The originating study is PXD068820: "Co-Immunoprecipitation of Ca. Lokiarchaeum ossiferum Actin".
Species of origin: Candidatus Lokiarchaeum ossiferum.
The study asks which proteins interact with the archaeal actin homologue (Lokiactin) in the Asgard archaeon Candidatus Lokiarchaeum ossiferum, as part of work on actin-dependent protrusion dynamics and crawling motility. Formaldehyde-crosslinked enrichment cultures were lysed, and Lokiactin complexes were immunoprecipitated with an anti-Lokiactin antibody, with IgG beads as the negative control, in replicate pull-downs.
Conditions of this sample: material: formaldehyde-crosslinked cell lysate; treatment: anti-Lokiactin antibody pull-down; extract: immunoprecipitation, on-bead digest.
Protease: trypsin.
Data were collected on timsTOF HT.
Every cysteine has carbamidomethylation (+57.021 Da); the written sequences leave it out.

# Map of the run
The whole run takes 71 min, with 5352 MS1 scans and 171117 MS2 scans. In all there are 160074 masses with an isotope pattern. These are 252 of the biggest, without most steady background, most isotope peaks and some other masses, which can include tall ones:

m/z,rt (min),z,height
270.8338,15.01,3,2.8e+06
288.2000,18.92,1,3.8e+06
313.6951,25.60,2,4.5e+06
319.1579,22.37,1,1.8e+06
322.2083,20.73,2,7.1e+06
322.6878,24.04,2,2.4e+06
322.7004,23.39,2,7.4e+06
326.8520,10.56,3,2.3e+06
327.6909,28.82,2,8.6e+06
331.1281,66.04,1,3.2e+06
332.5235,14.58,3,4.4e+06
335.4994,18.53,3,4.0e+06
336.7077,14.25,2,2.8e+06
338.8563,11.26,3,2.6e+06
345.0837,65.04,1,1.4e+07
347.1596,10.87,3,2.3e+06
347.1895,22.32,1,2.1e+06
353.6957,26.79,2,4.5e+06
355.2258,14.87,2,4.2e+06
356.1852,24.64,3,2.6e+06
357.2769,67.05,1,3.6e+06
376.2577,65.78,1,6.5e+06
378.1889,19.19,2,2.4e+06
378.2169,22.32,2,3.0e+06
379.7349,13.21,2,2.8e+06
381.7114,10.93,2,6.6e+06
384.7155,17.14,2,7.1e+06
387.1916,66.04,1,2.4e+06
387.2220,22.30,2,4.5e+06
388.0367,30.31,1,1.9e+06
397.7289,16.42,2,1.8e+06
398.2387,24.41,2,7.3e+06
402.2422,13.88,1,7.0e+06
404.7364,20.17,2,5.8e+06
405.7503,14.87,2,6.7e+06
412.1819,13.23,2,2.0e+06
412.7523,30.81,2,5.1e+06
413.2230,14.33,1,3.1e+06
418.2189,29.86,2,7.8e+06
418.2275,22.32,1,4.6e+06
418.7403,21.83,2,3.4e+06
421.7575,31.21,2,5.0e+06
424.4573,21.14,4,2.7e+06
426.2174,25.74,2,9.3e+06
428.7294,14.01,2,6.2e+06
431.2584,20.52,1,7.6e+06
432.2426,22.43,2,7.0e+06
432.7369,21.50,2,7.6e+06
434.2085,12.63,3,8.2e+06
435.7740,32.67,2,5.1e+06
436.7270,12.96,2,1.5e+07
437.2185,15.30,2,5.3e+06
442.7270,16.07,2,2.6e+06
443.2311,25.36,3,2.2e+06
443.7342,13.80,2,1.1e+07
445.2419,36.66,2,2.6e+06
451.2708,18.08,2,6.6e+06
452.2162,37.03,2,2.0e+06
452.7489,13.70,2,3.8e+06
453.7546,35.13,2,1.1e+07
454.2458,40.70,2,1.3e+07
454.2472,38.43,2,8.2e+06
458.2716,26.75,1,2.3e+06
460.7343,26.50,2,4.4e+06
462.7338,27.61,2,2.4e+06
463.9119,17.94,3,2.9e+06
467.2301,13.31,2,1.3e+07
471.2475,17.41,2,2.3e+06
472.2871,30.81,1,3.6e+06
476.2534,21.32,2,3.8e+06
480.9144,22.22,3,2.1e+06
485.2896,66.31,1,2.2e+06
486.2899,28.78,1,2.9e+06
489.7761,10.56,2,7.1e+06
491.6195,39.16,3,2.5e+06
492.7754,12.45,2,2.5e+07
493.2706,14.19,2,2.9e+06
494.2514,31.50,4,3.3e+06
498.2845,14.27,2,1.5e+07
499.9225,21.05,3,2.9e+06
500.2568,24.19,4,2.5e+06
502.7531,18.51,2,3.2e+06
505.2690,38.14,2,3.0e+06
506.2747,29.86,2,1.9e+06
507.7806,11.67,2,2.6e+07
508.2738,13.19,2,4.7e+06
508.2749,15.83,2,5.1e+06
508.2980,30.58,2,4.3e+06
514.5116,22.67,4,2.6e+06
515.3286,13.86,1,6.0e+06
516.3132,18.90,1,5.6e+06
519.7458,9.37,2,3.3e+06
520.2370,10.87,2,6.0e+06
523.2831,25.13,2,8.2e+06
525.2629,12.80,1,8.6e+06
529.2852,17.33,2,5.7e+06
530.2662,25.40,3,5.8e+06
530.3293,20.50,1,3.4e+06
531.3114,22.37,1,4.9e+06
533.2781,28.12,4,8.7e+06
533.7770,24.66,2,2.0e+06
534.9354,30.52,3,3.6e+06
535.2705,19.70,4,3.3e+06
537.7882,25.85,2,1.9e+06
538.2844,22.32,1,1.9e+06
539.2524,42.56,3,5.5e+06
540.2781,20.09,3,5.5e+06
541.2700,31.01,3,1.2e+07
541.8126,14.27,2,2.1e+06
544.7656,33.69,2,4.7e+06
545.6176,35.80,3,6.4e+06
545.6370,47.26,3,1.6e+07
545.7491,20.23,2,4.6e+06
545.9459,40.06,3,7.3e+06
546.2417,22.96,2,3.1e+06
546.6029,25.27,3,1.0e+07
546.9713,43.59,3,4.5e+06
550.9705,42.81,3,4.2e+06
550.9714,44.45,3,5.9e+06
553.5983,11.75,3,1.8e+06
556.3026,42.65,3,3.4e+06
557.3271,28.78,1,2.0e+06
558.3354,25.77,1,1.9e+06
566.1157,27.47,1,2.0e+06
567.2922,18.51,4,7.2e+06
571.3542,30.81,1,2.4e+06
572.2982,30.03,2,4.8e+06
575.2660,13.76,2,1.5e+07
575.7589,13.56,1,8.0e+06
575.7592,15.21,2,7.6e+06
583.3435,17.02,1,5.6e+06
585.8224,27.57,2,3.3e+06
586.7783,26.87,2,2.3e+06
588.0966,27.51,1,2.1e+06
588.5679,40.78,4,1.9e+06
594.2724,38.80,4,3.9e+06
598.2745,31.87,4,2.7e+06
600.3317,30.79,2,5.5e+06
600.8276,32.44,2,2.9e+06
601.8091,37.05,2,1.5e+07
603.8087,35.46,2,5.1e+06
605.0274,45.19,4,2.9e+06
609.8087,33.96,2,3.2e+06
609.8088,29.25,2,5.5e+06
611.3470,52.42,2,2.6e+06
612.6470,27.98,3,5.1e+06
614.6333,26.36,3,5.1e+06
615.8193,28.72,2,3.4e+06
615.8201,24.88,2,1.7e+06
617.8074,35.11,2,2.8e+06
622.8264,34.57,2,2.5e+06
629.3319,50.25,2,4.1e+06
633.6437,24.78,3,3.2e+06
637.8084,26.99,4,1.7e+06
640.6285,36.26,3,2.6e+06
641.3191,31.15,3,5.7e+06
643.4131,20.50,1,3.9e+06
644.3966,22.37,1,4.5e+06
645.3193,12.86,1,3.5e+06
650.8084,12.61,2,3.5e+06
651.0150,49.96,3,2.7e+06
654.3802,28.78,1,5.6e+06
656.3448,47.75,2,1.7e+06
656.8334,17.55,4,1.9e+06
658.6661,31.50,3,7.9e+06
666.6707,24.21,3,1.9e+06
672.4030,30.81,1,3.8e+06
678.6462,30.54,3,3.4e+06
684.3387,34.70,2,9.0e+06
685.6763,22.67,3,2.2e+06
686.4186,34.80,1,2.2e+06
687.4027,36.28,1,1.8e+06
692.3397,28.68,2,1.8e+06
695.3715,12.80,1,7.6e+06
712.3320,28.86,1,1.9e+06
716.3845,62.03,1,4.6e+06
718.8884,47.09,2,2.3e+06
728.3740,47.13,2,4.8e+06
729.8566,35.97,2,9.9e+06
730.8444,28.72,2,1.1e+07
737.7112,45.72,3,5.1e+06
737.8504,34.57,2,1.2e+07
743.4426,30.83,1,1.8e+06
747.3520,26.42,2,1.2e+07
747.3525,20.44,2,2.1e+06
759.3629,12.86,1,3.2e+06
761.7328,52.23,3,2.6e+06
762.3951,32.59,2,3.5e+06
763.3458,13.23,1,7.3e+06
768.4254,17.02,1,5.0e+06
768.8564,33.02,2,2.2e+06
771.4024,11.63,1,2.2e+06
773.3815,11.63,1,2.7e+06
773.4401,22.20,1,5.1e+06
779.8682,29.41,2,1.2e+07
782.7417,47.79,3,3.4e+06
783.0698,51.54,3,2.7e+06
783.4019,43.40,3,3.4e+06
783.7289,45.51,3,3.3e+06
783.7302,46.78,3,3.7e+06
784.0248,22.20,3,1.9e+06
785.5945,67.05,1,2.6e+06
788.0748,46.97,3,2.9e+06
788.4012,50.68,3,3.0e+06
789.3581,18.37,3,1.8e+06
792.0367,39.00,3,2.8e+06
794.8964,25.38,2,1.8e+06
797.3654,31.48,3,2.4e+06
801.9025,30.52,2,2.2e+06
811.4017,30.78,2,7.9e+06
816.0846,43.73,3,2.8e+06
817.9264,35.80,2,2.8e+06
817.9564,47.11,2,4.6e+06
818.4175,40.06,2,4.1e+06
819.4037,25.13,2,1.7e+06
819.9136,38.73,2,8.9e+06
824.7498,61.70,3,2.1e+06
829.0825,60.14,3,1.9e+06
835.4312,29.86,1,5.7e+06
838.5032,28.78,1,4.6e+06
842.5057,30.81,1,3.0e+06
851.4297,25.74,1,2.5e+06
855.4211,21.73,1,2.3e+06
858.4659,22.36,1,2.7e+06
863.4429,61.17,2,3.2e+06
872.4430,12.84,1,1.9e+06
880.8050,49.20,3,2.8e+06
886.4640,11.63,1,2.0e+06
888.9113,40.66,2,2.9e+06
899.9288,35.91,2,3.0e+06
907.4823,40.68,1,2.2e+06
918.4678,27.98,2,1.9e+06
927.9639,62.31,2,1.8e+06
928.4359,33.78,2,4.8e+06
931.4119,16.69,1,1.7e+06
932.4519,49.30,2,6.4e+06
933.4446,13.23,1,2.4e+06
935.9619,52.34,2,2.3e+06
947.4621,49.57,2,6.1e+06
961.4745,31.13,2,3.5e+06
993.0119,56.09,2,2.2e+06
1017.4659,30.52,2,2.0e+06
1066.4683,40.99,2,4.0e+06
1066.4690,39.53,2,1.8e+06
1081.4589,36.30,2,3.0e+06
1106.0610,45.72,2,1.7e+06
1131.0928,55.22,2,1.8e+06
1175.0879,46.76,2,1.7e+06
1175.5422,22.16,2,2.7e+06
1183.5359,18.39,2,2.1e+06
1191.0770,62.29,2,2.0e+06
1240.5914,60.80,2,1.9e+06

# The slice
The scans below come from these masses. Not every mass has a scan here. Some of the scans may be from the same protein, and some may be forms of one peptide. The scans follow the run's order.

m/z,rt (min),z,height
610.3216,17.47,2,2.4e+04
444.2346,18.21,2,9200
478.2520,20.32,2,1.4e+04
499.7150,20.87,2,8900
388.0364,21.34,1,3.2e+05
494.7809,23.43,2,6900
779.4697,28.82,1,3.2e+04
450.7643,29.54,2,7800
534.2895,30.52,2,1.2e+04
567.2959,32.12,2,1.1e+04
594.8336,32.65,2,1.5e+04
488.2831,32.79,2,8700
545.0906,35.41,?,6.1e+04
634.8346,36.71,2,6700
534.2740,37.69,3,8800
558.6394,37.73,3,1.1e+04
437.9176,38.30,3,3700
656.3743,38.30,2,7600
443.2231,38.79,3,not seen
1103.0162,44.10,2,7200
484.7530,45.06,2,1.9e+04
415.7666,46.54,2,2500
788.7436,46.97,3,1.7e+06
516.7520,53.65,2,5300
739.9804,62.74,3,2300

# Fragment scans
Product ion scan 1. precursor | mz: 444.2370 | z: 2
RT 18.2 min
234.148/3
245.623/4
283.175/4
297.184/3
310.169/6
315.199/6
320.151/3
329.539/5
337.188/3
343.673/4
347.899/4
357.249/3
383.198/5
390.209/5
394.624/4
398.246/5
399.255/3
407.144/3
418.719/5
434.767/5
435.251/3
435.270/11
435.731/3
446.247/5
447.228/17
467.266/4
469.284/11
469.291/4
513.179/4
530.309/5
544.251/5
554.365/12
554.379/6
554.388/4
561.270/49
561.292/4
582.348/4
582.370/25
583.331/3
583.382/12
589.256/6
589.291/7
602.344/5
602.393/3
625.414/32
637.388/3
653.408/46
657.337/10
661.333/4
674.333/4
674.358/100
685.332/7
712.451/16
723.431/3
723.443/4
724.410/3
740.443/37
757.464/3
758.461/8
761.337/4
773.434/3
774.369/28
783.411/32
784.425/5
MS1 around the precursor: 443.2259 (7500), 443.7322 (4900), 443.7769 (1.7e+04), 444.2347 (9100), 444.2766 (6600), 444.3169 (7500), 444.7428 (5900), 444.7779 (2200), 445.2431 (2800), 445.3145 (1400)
Ions assigned: 674.36: y6+ | 561.27: y5+ | 447.23: y4+ | 657.34: y6-NH3+ | 544.25: y5-NH3+ | 390.21: y3+ | 773.43: y7+ | 435.73: precursor-NH3++
Rank 1: NVLNGTNR
Conf.: confident, 98%
From: Transcription regulator TrmB N-terminal domain-containing protein (NEF87_003778, A0ABY6HVX3)
Likely co-fragmented peptide: RQLALASK, charge 2, m/z 443.78; its peaks: 469.28: b4+ | 582.37: b5+ | 653.41: b6+ | 740.44: b7+

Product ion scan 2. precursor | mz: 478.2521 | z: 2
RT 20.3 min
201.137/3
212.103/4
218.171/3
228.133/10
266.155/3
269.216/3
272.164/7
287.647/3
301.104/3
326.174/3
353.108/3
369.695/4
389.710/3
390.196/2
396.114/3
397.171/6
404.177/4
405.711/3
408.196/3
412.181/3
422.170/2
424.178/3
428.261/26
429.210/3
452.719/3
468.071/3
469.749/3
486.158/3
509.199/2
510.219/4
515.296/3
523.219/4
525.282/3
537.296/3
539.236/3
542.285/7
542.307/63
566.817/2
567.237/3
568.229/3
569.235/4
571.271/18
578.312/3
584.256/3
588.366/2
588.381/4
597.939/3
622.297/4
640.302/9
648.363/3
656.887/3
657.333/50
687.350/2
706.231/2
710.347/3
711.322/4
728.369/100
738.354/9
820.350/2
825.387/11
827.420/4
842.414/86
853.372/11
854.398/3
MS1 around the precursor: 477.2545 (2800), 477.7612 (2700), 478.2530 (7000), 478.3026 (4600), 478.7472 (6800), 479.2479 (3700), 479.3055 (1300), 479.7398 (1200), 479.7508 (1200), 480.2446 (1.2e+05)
Ions assigned: 728.37: y7+ | 842.41: y8+ | 542.31: y5+ | 657.33: y6+ | 428.26: y4+ | 825.39: y8-NH3+ | 228.13: b2+ | 640.30: y6-NH3+ | 397.17: b4-NH3+ | 525.28: y5-NH3+ | 568.23: b6-NH3+
Rank 1: INADNGVPR
Conf.: confident, 99%
From: Uncharacterized protein (NEF87_000065, A0ABY6HJS5)

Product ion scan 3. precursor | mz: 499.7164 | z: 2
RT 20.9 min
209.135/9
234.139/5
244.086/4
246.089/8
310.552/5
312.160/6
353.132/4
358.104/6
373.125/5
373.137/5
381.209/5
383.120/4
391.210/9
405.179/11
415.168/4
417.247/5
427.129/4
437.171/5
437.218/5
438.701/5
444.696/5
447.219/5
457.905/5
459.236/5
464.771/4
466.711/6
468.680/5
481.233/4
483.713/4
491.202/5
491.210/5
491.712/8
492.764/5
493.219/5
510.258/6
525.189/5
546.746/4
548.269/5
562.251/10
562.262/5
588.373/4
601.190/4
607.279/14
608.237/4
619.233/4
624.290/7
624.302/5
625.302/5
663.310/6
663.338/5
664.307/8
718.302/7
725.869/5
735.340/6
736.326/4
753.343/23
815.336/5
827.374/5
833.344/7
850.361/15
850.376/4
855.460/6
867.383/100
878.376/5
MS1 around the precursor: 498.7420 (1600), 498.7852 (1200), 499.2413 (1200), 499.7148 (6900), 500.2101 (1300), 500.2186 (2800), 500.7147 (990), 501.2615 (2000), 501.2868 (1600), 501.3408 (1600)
Ions assigned: 867.38: y7+ | 753.34: y6+ | 850.36: y7-NH3+ | 607.28: y5-NH3+ | 246.09: b2+ | 735.34: y6-H2O+ | 510.26: y4+ | 358.10: b3-NH3+ | 381.21: y3+ | 624.30: y5+ | 373.14: int. ENE | 491.20: precursor-NH3++ | 601.19: b5-NH3+ | 736.33: y6-NH3+
Rank 1: MNENEFSK
Conf.: confident, 99%
From: 2-hydroxy-3-oxopropionate reductase (NEF87_002909, A0ABY6HVN7)

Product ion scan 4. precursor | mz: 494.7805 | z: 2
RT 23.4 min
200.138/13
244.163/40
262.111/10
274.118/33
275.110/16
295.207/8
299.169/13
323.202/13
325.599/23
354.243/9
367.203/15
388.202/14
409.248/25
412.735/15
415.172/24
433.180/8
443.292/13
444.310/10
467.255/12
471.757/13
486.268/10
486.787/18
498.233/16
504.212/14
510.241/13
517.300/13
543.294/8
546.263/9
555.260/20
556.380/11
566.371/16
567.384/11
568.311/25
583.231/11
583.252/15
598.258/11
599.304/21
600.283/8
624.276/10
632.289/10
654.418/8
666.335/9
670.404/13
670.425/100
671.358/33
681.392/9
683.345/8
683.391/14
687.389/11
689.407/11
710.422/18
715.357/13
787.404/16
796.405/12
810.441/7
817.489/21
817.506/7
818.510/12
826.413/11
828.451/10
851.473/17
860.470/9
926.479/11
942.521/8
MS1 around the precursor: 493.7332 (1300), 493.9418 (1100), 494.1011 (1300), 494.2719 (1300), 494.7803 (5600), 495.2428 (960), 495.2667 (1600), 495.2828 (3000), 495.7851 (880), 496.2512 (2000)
Ions assigned: 670.43: y6+ | 244.16: y2+ | 409.25: y7++ | 415.17: b4-H2O+ | 817.49: y7+ | 299.17: int. NIA | 443.29: y4+ | 556.38: y5+ | 486.27: precursor-NH3++ | 546.26: b5+ | 600.28: b6-NH3+ | 433.18: b4+
Rank 1: GNFNIAKPK
Conf.: confident, 99%
From: Transcription regulator TrmB N-terminal domain-containing protein (NEF87_003778, A0ABY6HVX3)

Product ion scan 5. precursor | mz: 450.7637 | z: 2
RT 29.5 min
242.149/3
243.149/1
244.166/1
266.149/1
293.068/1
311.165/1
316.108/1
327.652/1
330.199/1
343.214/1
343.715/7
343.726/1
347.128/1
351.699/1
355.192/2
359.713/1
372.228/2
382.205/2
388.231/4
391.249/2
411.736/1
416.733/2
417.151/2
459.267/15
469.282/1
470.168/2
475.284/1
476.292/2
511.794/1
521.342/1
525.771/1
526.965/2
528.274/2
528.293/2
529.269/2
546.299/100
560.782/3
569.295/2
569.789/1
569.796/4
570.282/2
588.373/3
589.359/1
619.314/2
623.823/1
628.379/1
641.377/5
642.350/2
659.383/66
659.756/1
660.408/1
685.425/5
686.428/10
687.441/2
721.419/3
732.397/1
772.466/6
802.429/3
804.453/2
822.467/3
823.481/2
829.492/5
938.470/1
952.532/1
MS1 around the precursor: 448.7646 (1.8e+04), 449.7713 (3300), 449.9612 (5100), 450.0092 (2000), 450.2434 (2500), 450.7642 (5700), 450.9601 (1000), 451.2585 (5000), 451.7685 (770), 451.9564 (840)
Ions assigned: 546.30: y5+ | 659.38: y6+ | 459.27: y4+ | 772.47: y7+ | 829.49: y8+ | 641.38: y6-H2O+ | 388.23: y3+ | 242.15: b3+ | 528.29: y5-H2O+ | 642.35: y6-NH3+ | 529.27: y5-NH3+ | 330.20: y6++
Rank 1: AGIISAVNR
Conf.: confident, 99%
From: ABC transmembrane type-1 domain-containing protein (NEF87_000724, A0ABY6HLP8)

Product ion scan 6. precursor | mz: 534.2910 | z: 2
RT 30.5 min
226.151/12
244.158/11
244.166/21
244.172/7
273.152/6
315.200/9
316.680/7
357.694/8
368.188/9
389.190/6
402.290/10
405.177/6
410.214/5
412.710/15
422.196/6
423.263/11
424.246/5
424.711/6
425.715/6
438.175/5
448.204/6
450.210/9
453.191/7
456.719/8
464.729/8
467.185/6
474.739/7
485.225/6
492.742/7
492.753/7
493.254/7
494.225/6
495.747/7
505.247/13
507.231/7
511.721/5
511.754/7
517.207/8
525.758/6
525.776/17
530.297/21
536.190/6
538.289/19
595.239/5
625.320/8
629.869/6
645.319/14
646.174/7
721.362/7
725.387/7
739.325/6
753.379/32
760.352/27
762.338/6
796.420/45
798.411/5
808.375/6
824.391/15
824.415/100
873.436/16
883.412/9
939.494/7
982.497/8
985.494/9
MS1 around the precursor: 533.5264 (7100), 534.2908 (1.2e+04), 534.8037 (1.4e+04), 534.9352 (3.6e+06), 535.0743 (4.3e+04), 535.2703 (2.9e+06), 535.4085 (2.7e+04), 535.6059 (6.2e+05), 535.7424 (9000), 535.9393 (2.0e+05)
Ions assigned: nothing assigned
Rank 1: unassigned

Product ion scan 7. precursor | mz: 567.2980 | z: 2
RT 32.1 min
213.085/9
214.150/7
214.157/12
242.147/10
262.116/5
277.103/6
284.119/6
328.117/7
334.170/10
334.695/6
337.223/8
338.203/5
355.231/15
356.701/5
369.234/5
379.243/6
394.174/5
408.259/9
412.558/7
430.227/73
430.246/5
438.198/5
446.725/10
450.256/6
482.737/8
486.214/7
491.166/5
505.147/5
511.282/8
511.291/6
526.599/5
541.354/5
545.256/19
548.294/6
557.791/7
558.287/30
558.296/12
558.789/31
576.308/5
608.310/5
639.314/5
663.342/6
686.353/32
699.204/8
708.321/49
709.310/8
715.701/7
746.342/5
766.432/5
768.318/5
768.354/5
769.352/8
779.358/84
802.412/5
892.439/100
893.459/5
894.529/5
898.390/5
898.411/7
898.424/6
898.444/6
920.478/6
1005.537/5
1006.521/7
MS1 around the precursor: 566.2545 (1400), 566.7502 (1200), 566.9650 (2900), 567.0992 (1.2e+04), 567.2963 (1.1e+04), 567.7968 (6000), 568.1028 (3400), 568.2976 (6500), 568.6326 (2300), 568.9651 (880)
Ions assigned: 892.44: y8+ | 779.36: y7+ | 430.23: y4+ | 708.32: y6+ | 686.35: b6-H2O+ | 558.79: precursor-NH3++ | 558.29: precursor-H2O++ | 545.26: y5+ | 355.23: b3+ | 214.16: a2+ | 446.73: y8++ | 242.15: b2+ | 408.26: b4-H2O+ | 337.22: b3-H2O+ | 898.42: b8-H2O+ | 338.20: b3-NH3+ | 1005.54: y9+
Rank 1: QIIAYDPDAK
Conf.: confident, 99%
From: Chemotaxis protein CheY (NEF87_000982, A0ABY6HP83)

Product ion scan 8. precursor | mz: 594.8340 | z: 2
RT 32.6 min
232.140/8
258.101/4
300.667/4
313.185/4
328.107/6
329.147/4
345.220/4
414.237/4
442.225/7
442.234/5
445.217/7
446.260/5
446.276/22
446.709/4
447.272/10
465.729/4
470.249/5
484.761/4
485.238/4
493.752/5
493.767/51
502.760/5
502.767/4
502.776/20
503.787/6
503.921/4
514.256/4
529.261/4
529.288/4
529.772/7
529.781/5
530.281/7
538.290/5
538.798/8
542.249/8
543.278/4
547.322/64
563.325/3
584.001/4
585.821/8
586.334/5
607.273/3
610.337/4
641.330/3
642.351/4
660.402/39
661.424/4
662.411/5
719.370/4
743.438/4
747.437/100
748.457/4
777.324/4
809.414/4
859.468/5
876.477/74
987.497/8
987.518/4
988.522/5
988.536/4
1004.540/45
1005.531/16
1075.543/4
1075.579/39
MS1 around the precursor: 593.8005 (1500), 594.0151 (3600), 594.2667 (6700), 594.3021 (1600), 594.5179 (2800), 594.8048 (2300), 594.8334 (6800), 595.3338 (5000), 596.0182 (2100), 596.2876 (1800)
Ions assigned: 747.44: y7+ | 876.48: y8+ | 547.32: y5+ | 493.77: y9-H2O++ | 1004.54: y9+ | 1075.58: y10+ | 660.40: y6+ | 446.28: y4+ | 502.78: y9++ | 585.82: precursor-H2O++ | 232.14: y2+ | 529.78: y10-NH3++ | 538.29: y10++ | 442.23: b4+ | 859.47: y8-NH3+ | 345.22: y3+ | 313.19: b3+ | 529.29: y10-H2O++ | 329.15: int. AQE | 529.26: b5+ | 414.24: a4+ | 642.35: b6+ | 987.52: y9-NH3+
Rank 1: IAQESLTTIGR
Conf.: confident, 99%
From: Uncharacterized protein (NEF87_000065, A0ABY6HJS5)

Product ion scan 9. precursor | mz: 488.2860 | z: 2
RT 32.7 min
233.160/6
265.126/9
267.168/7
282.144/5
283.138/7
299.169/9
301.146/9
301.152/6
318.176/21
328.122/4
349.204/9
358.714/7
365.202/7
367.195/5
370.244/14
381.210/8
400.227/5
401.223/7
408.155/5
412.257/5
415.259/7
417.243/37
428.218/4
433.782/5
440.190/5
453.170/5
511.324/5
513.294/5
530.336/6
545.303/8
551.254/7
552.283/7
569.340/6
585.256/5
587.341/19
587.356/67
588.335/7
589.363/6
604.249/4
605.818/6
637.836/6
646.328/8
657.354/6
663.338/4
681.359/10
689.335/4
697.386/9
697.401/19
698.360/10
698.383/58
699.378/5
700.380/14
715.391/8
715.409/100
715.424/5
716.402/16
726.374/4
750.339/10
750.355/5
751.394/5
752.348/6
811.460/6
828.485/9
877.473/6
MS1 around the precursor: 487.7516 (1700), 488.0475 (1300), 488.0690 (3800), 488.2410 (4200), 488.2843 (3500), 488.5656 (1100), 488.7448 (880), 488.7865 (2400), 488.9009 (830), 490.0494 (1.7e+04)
Ions assigned: 715.41: y7+ | 587.36: y6+ | 698.38: y7-NH3+ | 417.24: y4+ | 318.18: y3+ | 299.17: int. IQG | 828.49: y8+ | 811.46: b8-H2O+ | 233.16: a2+ | 301.15: y3-NH3+ | 530.34: y5+ | 412.26: int. IQGI | 400.23: y4-NH3+ | 513.29: y5-NH3+
Rank 1: FIQGIVNGK
Conf.: confident, 99%
From: Small ribosomal subunit protein eS1 (rps3ae, A0ABY6HJZ7)

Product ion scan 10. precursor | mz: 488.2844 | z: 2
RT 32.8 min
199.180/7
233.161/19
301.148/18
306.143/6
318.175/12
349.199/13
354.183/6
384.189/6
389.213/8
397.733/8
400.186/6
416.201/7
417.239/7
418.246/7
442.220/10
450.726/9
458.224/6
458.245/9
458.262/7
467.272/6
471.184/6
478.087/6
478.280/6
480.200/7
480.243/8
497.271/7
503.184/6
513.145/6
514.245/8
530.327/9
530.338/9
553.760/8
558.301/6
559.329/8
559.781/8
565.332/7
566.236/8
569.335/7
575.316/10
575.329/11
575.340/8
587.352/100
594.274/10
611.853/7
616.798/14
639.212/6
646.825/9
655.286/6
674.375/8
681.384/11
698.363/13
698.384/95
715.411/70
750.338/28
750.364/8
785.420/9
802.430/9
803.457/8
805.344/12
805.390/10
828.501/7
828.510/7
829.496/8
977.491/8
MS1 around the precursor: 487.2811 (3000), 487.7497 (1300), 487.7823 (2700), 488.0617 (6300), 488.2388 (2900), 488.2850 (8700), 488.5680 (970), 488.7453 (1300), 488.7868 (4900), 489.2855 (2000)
The same precursor as scan 9 and at about the same time. Recurring here: that scan's y3+, y4+, y5+, y6+, y7+ and y8+.
Ions assigned: 587.35: y6+ | 698.38: y7-NH3+ | 715.41: y7+ | 233.16: a2+ | 301.15: y3-NH3+ | 318.18: y3+ | 530.33: y5+ | 389.21: b3+ | 559.33: b5+ | 828.50: y8+ | 417.24: y4+
Rank 1: FIQGIVNGK
Conf.: confident, 99%
From: Small ribosomal subunit protein eS1 (rps3ae, A0ABY6HJZ7)

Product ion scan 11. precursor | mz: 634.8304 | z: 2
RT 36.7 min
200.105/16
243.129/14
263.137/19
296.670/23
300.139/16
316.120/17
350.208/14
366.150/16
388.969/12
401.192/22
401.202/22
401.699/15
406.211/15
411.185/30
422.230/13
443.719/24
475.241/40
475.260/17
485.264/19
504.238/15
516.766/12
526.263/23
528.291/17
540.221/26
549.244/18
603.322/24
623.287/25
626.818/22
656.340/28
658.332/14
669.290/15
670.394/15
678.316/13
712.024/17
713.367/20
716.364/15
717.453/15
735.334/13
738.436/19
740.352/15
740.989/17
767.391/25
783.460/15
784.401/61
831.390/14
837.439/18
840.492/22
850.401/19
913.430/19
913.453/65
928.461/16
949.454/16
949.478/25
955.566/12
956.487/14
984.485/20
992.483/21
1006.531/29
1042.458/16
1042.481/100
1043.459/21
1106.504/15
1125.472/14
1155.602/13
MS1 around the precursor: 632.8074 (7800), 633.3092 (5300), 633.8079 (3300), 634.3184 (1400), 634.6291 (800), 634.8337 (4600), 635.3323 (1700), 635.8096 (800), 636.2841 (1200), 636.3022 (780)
Ions assigned: 1042.48: y9+ | 784.40: y7+ | 656.34: y5+ | 485.26: b4+ | 913.43: y8+ | 528.29: y4+
Rank 1: LIEEGAQAFYK
Conf.: fairly confident, 85%
Alternative assignments: something unlisted, doubtful, 15%
From: Peptide chain release factor subunit 1 (prf1, A0ABY6HU02)

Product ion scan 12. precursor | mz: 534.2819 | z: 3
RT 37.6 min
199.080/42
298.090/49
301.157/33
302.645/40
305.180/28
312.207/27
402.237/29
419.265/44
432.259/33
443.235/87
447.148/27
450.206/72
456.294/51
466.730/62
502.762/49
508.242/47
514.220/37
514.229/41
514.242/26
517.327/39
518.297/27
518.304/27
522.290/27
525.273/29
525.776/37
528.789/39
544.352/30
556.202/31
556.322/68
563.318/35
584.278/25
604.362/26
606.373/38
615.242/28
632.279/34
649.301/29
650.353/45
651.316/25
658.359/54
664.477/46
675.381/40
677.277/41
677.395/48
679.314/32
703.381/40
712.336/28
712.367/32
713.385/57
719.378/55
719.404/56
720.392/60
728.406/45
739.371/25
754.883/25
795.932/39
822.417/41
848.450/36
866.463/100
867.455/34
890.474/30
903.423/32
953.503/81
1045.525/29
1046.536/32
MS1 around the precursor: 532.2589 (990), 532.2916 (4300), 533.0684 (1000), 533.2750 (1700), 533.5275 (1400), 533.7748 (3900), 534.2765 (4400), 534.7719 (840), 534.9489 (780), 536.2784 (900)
Ions assigned: 443.24: b4+ | 556.32: b5+ | 703.38: b6+ | 712.37: y6+ | 1046.54: y8+ isotope | 1045.53: y8+ | 518.30: y4+
Rank 1: RANTIFWGHELTR
Conf.: fairly confident, 90%
From: Small ribosomal subunit protein eS1 (rps3ae, A0ABY6HJZ7)

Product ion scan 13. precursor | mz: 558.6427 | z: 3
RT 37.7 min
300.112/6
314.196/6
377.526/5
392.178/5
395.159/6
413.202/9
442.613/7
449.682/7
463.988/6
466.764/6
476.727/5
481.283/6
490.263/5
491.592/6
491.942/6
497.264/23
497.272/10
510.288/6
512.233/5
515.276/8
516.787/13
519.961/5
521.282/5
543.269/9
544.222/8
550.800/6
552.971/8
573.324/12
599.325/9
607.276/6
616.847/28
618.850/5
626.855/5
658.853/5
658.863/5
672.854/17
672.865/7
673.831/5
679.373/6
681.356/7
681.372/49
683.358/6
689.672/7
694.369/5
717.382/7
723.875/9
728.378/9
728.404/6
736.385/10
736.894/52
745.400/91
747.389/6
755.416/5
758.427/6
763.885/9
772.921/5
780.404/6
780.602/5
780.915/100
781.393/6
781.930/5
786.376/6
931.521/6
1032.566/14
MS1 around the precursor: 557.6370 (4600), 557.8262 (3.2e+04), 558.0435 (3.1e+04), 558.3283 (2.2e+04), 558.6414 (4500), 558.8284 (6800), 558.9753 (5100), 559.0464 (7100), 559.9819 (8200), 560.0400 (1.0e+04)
Against scan 8, the neutral mass is about 485.25 Da heavier. Shifted by that mass, divided by the ion's charge: that scan's y2+ to 717.38 (y6+ here), y4+ to 931.52 (y8+ here), y5+ to 1032.57 (y9+ here), y9++ to 745.40 (y13++ here), y10++ to 780.92 (y14++ here).
Ions assigned: 780.92: y14++ | 745.40: y13++ | 736.89: y13-NH3++ | 681.37: y12++ | 616.85: y11++ | 497.26: y13+++ | 672.85: y12-NH3++ | 1032.57: y9+ | 516.79: y9++ | 573.32: y10++ | 736.39: y13-H2O++ | 552.97: precursor-NH3+++ | 717.38: y6+ | 931.52: y8+ | 512.23: b5-NH3+
Rank 1: IAQESLTTIGRLDEK
Conf.: confident, 99%
From: Uncharacterized protein (NEF87_000065, A0ABY6HJS5)

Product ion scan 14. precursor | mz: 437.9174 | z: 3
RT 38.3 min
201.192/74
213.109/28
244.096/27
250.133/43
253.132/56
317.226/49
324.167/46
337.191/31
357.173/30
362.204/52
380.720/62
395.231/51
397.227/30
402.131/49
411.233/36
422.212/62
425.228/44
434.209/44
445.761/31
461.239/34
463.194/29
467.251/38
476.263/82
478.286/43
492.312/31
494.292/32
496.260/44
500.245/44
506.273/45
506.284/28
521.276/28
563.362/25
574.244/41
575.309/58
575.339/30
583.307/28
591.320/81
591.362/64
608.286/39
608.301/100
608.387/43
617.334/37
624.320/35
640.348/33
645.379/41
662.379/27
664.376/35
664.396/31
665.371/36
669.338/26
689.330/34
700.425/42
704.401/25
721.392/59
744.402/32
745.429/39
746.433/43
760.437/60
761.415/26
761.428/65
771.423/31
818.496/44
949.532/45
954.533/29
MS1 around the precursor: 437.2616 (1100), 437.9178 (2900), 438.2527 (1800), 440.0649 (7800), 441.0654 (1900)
Ions assigned: 608.30: y5+ | 591.32: y10-NH3++ | 591.36: b5+ | 721.39: y6+ | 818.50: b7+ | 563.36: a5+
Rank 1: IIHQVLNEFAK
Conf.: fairly confident, 85%
Alternative assignments: something unlisted, doubtful, 15%
From: Small ribosomal subunit protein eS1 (rps3ae, A0ABY6HJZ7)

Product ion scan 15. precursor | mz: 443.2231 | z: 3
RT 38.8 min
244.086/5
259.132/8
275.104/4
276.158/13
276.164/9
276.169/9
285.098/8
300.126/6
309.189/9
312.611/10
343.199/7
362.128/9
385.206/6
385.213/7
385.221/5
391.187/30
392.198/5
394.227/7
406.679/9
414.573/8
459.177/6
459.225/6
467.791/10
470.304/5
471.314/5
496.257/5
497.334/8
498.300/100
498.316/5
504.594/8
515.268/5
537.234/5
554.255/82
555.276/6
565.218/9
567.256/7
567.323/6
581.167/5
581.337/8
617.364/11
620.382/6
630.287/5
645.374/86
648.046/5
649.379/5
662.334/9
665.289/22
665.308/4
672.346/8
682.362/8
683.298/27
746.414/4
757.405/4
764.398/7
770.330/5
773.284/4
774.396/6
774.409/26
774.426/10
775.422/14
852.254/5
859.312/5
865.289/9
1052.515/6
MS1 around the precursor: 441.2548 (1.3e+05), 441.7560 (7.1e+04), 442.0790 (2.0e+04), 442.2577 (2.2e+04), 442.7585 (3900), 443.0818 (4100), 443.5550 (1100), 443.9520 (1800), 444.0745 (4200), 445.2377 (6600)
Ions assigned: 498.30: b4+ | 645.37: b5+ | 554.26: y4+ | 391.19: y3+ | 683.30: y5+ | 774.41: b6+ | 665.29: y5-H2O+ | 406.68: y6-H2O++ | 276.17: y2+ | 1052.52: b8+ | 470.30: a4+ | 537.23: y4-NH3+ | 385.22: b3+ | 746.41: a6+
Rank 1: LRDLFEYDTR
Conf.: confident, 99%
From: ATP-dependent endonuclease (NEF87_004852, A0ABY6I0B8)

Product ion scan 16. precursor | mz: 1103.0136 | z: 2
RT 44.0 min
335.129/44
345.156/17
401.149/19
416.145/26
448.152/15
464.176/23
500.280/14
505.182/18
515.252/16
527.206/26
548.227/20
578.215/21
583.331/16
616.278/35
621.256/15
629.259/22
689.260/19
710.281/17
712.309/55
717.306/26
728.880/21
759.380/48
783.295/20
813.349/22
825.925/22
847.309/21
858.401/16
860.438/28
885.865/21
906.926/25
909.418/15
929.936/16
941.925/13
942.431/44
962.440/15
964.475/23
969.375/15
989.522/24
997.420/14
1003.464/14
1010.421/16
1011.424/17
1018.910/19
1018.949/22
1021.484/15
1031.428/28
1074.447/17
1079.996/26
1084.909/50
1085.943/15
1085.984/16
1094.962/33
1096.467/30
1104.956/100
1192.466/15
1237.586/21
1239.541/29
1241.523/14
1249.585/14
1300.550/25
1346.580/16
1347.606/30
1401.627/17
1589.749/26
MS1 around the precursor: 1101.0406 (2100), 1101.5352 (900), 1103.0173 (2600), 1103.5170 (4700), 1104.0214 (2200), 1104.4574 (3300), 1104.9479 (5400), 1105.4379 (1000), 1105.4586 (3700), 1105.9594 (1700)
Ions assigned: 759.38: y7+ | 616.28: b5+ | 1347.61: y13+ | 860.44: y8+ | 1589.75: y15+ | 858.40: b7+
Rank 1: CNDLIEIGAQACTSPEEVAK
Conf.: tentative, 60%
Alternative assignments: something unlisted, tentative, 40%
From: 2-hydroxy-3-oxopropionate reductase (NEF87_002909, A0ABY6HVN7), if the peptide is right

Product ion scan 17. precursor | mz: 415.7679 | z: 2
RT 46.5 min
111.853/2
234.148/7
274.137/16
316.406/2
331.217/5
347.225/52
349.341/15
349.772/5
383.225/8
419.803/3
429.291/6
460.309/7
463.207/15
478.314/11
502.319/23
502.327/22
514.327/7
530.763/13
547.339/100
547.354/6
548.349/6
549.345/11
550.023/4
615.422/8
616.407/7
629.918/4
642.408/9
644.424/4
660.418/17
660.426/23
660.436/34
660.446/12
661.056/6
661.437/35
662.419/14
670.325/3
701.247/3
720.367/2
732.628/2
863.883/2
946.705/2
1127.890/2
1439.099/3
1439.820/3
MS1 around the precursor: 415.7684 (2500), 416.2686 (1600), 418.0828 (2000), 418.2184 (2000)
Ions assigned: 547.34: y5+ | 347.23: y3+ | 660.43: y6+ | 642.41: y6-H2O+ | 234.15: y2+ | 460.31: y4+
Rank 1: GLISILSK
Conf.: leaning, 80%
Alternative assignments: something unlisted, doubtful, 20%
From: ATP-dependent endonuclease (NEF87_004852, A0ABY6I0B8), if the peptide is right

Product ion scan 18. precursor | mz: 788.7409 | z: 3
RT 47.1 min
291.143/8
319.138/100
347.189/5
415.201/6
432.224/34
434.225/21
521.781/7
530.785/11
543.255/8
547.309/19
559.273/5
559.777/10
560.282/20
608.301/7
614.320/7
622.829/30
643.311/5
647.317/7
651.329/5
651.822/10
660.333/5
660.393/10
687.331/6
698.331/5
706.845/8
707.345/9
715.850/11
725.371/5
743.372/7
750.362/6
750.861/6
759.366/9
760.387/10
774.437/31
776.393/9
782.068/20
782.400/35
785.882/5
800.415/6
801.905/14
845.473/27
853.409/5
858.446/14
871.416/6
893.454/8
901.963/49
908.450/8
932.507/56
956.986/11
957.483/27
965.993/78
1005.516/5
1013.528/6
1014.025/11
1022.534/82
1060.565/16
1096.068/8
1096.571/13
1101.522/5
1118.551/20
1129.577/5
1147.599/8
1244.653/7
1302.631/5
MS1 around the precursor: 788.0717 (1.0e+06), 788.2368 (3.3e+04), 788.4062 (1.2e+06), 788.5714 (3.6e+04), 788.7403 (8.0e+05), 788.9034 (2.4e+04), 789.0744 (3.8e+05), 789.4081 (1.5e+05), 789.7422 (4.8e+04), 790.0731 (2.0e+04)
Ions assigned: 782.40: precursor-NH3+++ | 434.23: y4+ | 782.07: precursor-H2O+++ | 759.37: y6-NH3+ | 776.39: y6+ | 347.19: y3+
Rank 1: GFRYIQILSPCPPGWRSEAK selected as M+2
Conf.: doubtful, 35%
Alternative assignments: GFRYIQ(+0.98)ILSPCPPGWRSEAK selected as M+1, doubtful, 5%; something unlisted, tentative, 60%
From: Pyruvate synthase subunit PorB (NEF87_002422, A0ABY6HTD5), if the peptide is right

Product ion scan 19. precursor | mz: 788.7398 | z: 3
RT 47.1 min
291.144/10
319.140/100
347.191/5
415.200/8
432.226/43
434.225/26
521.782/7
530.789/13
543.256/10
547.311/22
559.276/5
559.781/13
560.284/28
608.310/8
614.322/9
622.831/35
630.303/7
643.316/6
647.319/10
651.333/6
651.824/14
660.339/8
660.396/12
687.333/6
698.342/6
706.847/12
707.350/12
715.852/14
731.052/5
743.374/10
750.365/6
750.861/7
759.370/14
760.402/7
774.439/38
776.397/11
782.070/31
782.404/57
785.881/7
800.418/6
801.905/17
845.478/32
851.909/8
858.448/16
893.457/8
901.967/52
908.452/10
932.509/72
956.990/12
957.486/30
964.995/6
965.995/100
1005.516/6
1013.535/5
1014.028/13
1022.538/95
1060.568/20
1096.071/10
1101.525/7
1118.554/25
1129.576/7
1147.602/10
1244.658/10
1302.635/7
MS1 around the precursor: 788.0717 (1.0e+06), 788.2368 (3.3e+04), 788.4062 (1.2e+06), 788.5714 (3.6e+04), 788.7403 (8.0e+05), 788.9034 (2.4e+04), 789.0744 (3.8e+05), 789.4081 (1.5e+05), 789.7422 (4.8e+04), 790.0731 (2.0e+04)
Ions assigned: nothing assigned
Rank 1: unknown

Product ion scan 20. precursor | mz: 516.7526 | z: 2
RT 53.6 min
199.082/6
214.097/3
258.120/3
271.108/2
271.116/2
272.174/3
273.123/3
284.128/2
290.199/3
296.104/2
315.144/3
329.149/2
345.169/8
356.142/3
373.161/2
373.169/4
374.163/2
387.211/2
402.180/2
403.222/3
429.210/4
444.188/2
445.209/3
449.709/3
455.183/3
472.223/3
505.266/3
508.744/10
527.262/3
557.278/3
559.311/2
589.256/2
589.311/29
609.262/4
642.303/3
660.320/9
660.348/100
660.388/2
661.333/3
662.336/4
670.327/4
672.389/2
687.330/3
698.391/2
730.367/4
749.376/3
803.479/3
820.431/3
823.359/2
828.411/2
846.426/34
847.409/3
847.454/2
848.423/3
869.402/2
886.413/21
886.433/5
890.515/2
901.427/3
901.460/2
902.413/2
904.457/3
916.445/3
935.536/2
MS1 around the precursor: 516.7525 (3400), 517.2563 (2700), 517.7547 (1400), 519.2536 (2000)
Ions assigned: 660.35: y5+ | 846.43: y6+ | 589.31: y4+ | 345.17: a2+ | 373.17: b2+ | 273.12: y2-NH3+ | 828.41: y6-H2O+
Rank 1: WWAWIDR
Conf.: fairly confident, 95%
From: Pyruvate synthase subunit PorB (NEF87_002422, A0ABY6HTD5)

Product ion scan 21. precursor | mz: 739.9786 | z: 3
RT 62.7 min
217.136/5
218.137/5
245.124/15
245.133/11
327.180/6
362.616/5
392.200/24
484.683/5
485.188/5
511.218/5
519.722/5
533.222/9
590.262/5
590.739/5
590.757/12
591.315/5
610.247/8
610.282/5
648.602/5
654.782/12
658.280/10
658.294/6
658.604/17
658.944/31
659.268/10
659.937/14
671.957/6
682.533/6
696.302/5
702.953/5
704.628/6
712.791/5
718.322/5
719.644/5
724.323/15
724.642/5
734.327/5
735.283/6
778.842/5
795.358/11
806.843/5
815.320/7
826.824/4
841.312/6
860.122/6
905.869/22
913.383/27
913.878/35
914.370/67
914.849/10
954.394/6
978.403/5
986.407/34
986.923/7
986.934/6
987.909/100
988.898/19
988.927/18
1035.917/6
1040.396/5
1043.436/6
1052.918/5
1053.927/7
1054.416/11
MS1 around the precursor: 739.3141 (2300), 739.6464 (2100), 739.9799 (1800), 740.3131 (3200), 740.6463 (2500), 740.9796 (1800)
Ions assigned: nothing assigned
Rank 1: no confident match

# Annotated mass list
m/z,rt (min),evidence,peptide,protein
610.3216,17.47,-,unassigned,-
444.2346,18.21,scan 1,NVLNGTNR,Transcription regulator TrmB N-terminal domain-containing protein (A0ABY6HVX3)
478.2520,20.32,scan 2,INADNGVPR,Uncharacterized protein (A0ABY6HJS5)
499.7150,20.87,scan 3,MNENEFSK,2-hydroxy-3-oxopropionate reductase (A0ABY6HVN7)
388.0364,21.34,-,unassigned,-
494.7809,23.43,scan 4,GNFNIAKPK,Transcription regulator TrmB N-terminal domain-containing protein (A0ABY6HVX3)
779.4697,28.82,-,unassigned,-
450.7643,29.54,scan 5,AGIISAVNR,ABC transmembrane type-1 domain-containing protein (A0ABY6HLP8)
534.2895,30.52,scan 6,unassigned,-
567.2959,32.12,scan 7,QIIAYDPDAK,Chemotaxis protein CheY (A0ABY6HP83)
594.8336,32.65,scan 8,IAQESLTTIGR,Uncharacterized protein (A0ABY6HJS5)
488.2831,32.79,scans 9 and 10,FIQGIVNGK,rps3ae
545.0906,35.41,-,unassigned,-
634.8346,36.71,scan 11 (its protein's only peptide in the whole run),LIEEGAQAFYK,prf1 (rests on one peptide)
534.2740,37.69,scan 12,RANTIFWGHELTR,rps3ae
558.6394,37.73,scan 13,IAQESLTTIGRLDEK,Uncharacterized protein (A0ABY6HJS5)
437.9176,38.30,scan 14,IIHQVLNEFAK,rps3ae
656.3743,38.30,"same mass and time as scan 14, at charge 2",IIHQVLNEFAK,rps3ae
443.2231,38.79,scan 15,LRDLFEYDTR,ATP-dependent endonuclease (A0ABY6I0B8)
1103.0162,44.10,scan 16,CNDLIEIGAQACTSPEEVAK (uncertain),"2-hydroxy-3-oxopropionate reductase (A0ABY6HVN7), if the peptide is right"
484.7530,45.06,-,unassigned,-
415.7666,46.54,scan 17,GLISILSK (uncertain),"ATP-dependent endonuclease (A0ABY6I0B8), if the peptide is right"
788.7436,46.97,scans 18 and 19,GFRYIQILSPCPPGWRSEAK selected as M+2 (only a guess),"Pyruvate synthase subunit PorB (A0ABY6HTD5), if the peptide is right"
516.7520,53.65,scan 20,WWAWIDR,Pyruvate synthase subunit PorB (A0ABY6HTD5)
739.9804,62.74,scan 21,unassigned,-

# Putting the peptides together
- Scans 1 and 4: 2 peptides of Transcription regulator TrmB N-terminal domain-containing protein (NEF87_003778, A0ABY6HVX3). These scans cover residues 139-146 and 223-231 of its 262 residues.
- Scans 2, 8 and 13: 3 peptides of Uncharacterized protein (NEF87_000065, A0ABY6HJS5). These scans cover residues 27-35 and 40-54 of its 99 residues.
- Scans 9, 10, 12 and 14: 3 peptides of Small ribosomal subunit protein eS1 (rps3ae, A0ABY6HJZ7). These scans cover residues 81-93, 144-154 and 161-169 of its 265 residues.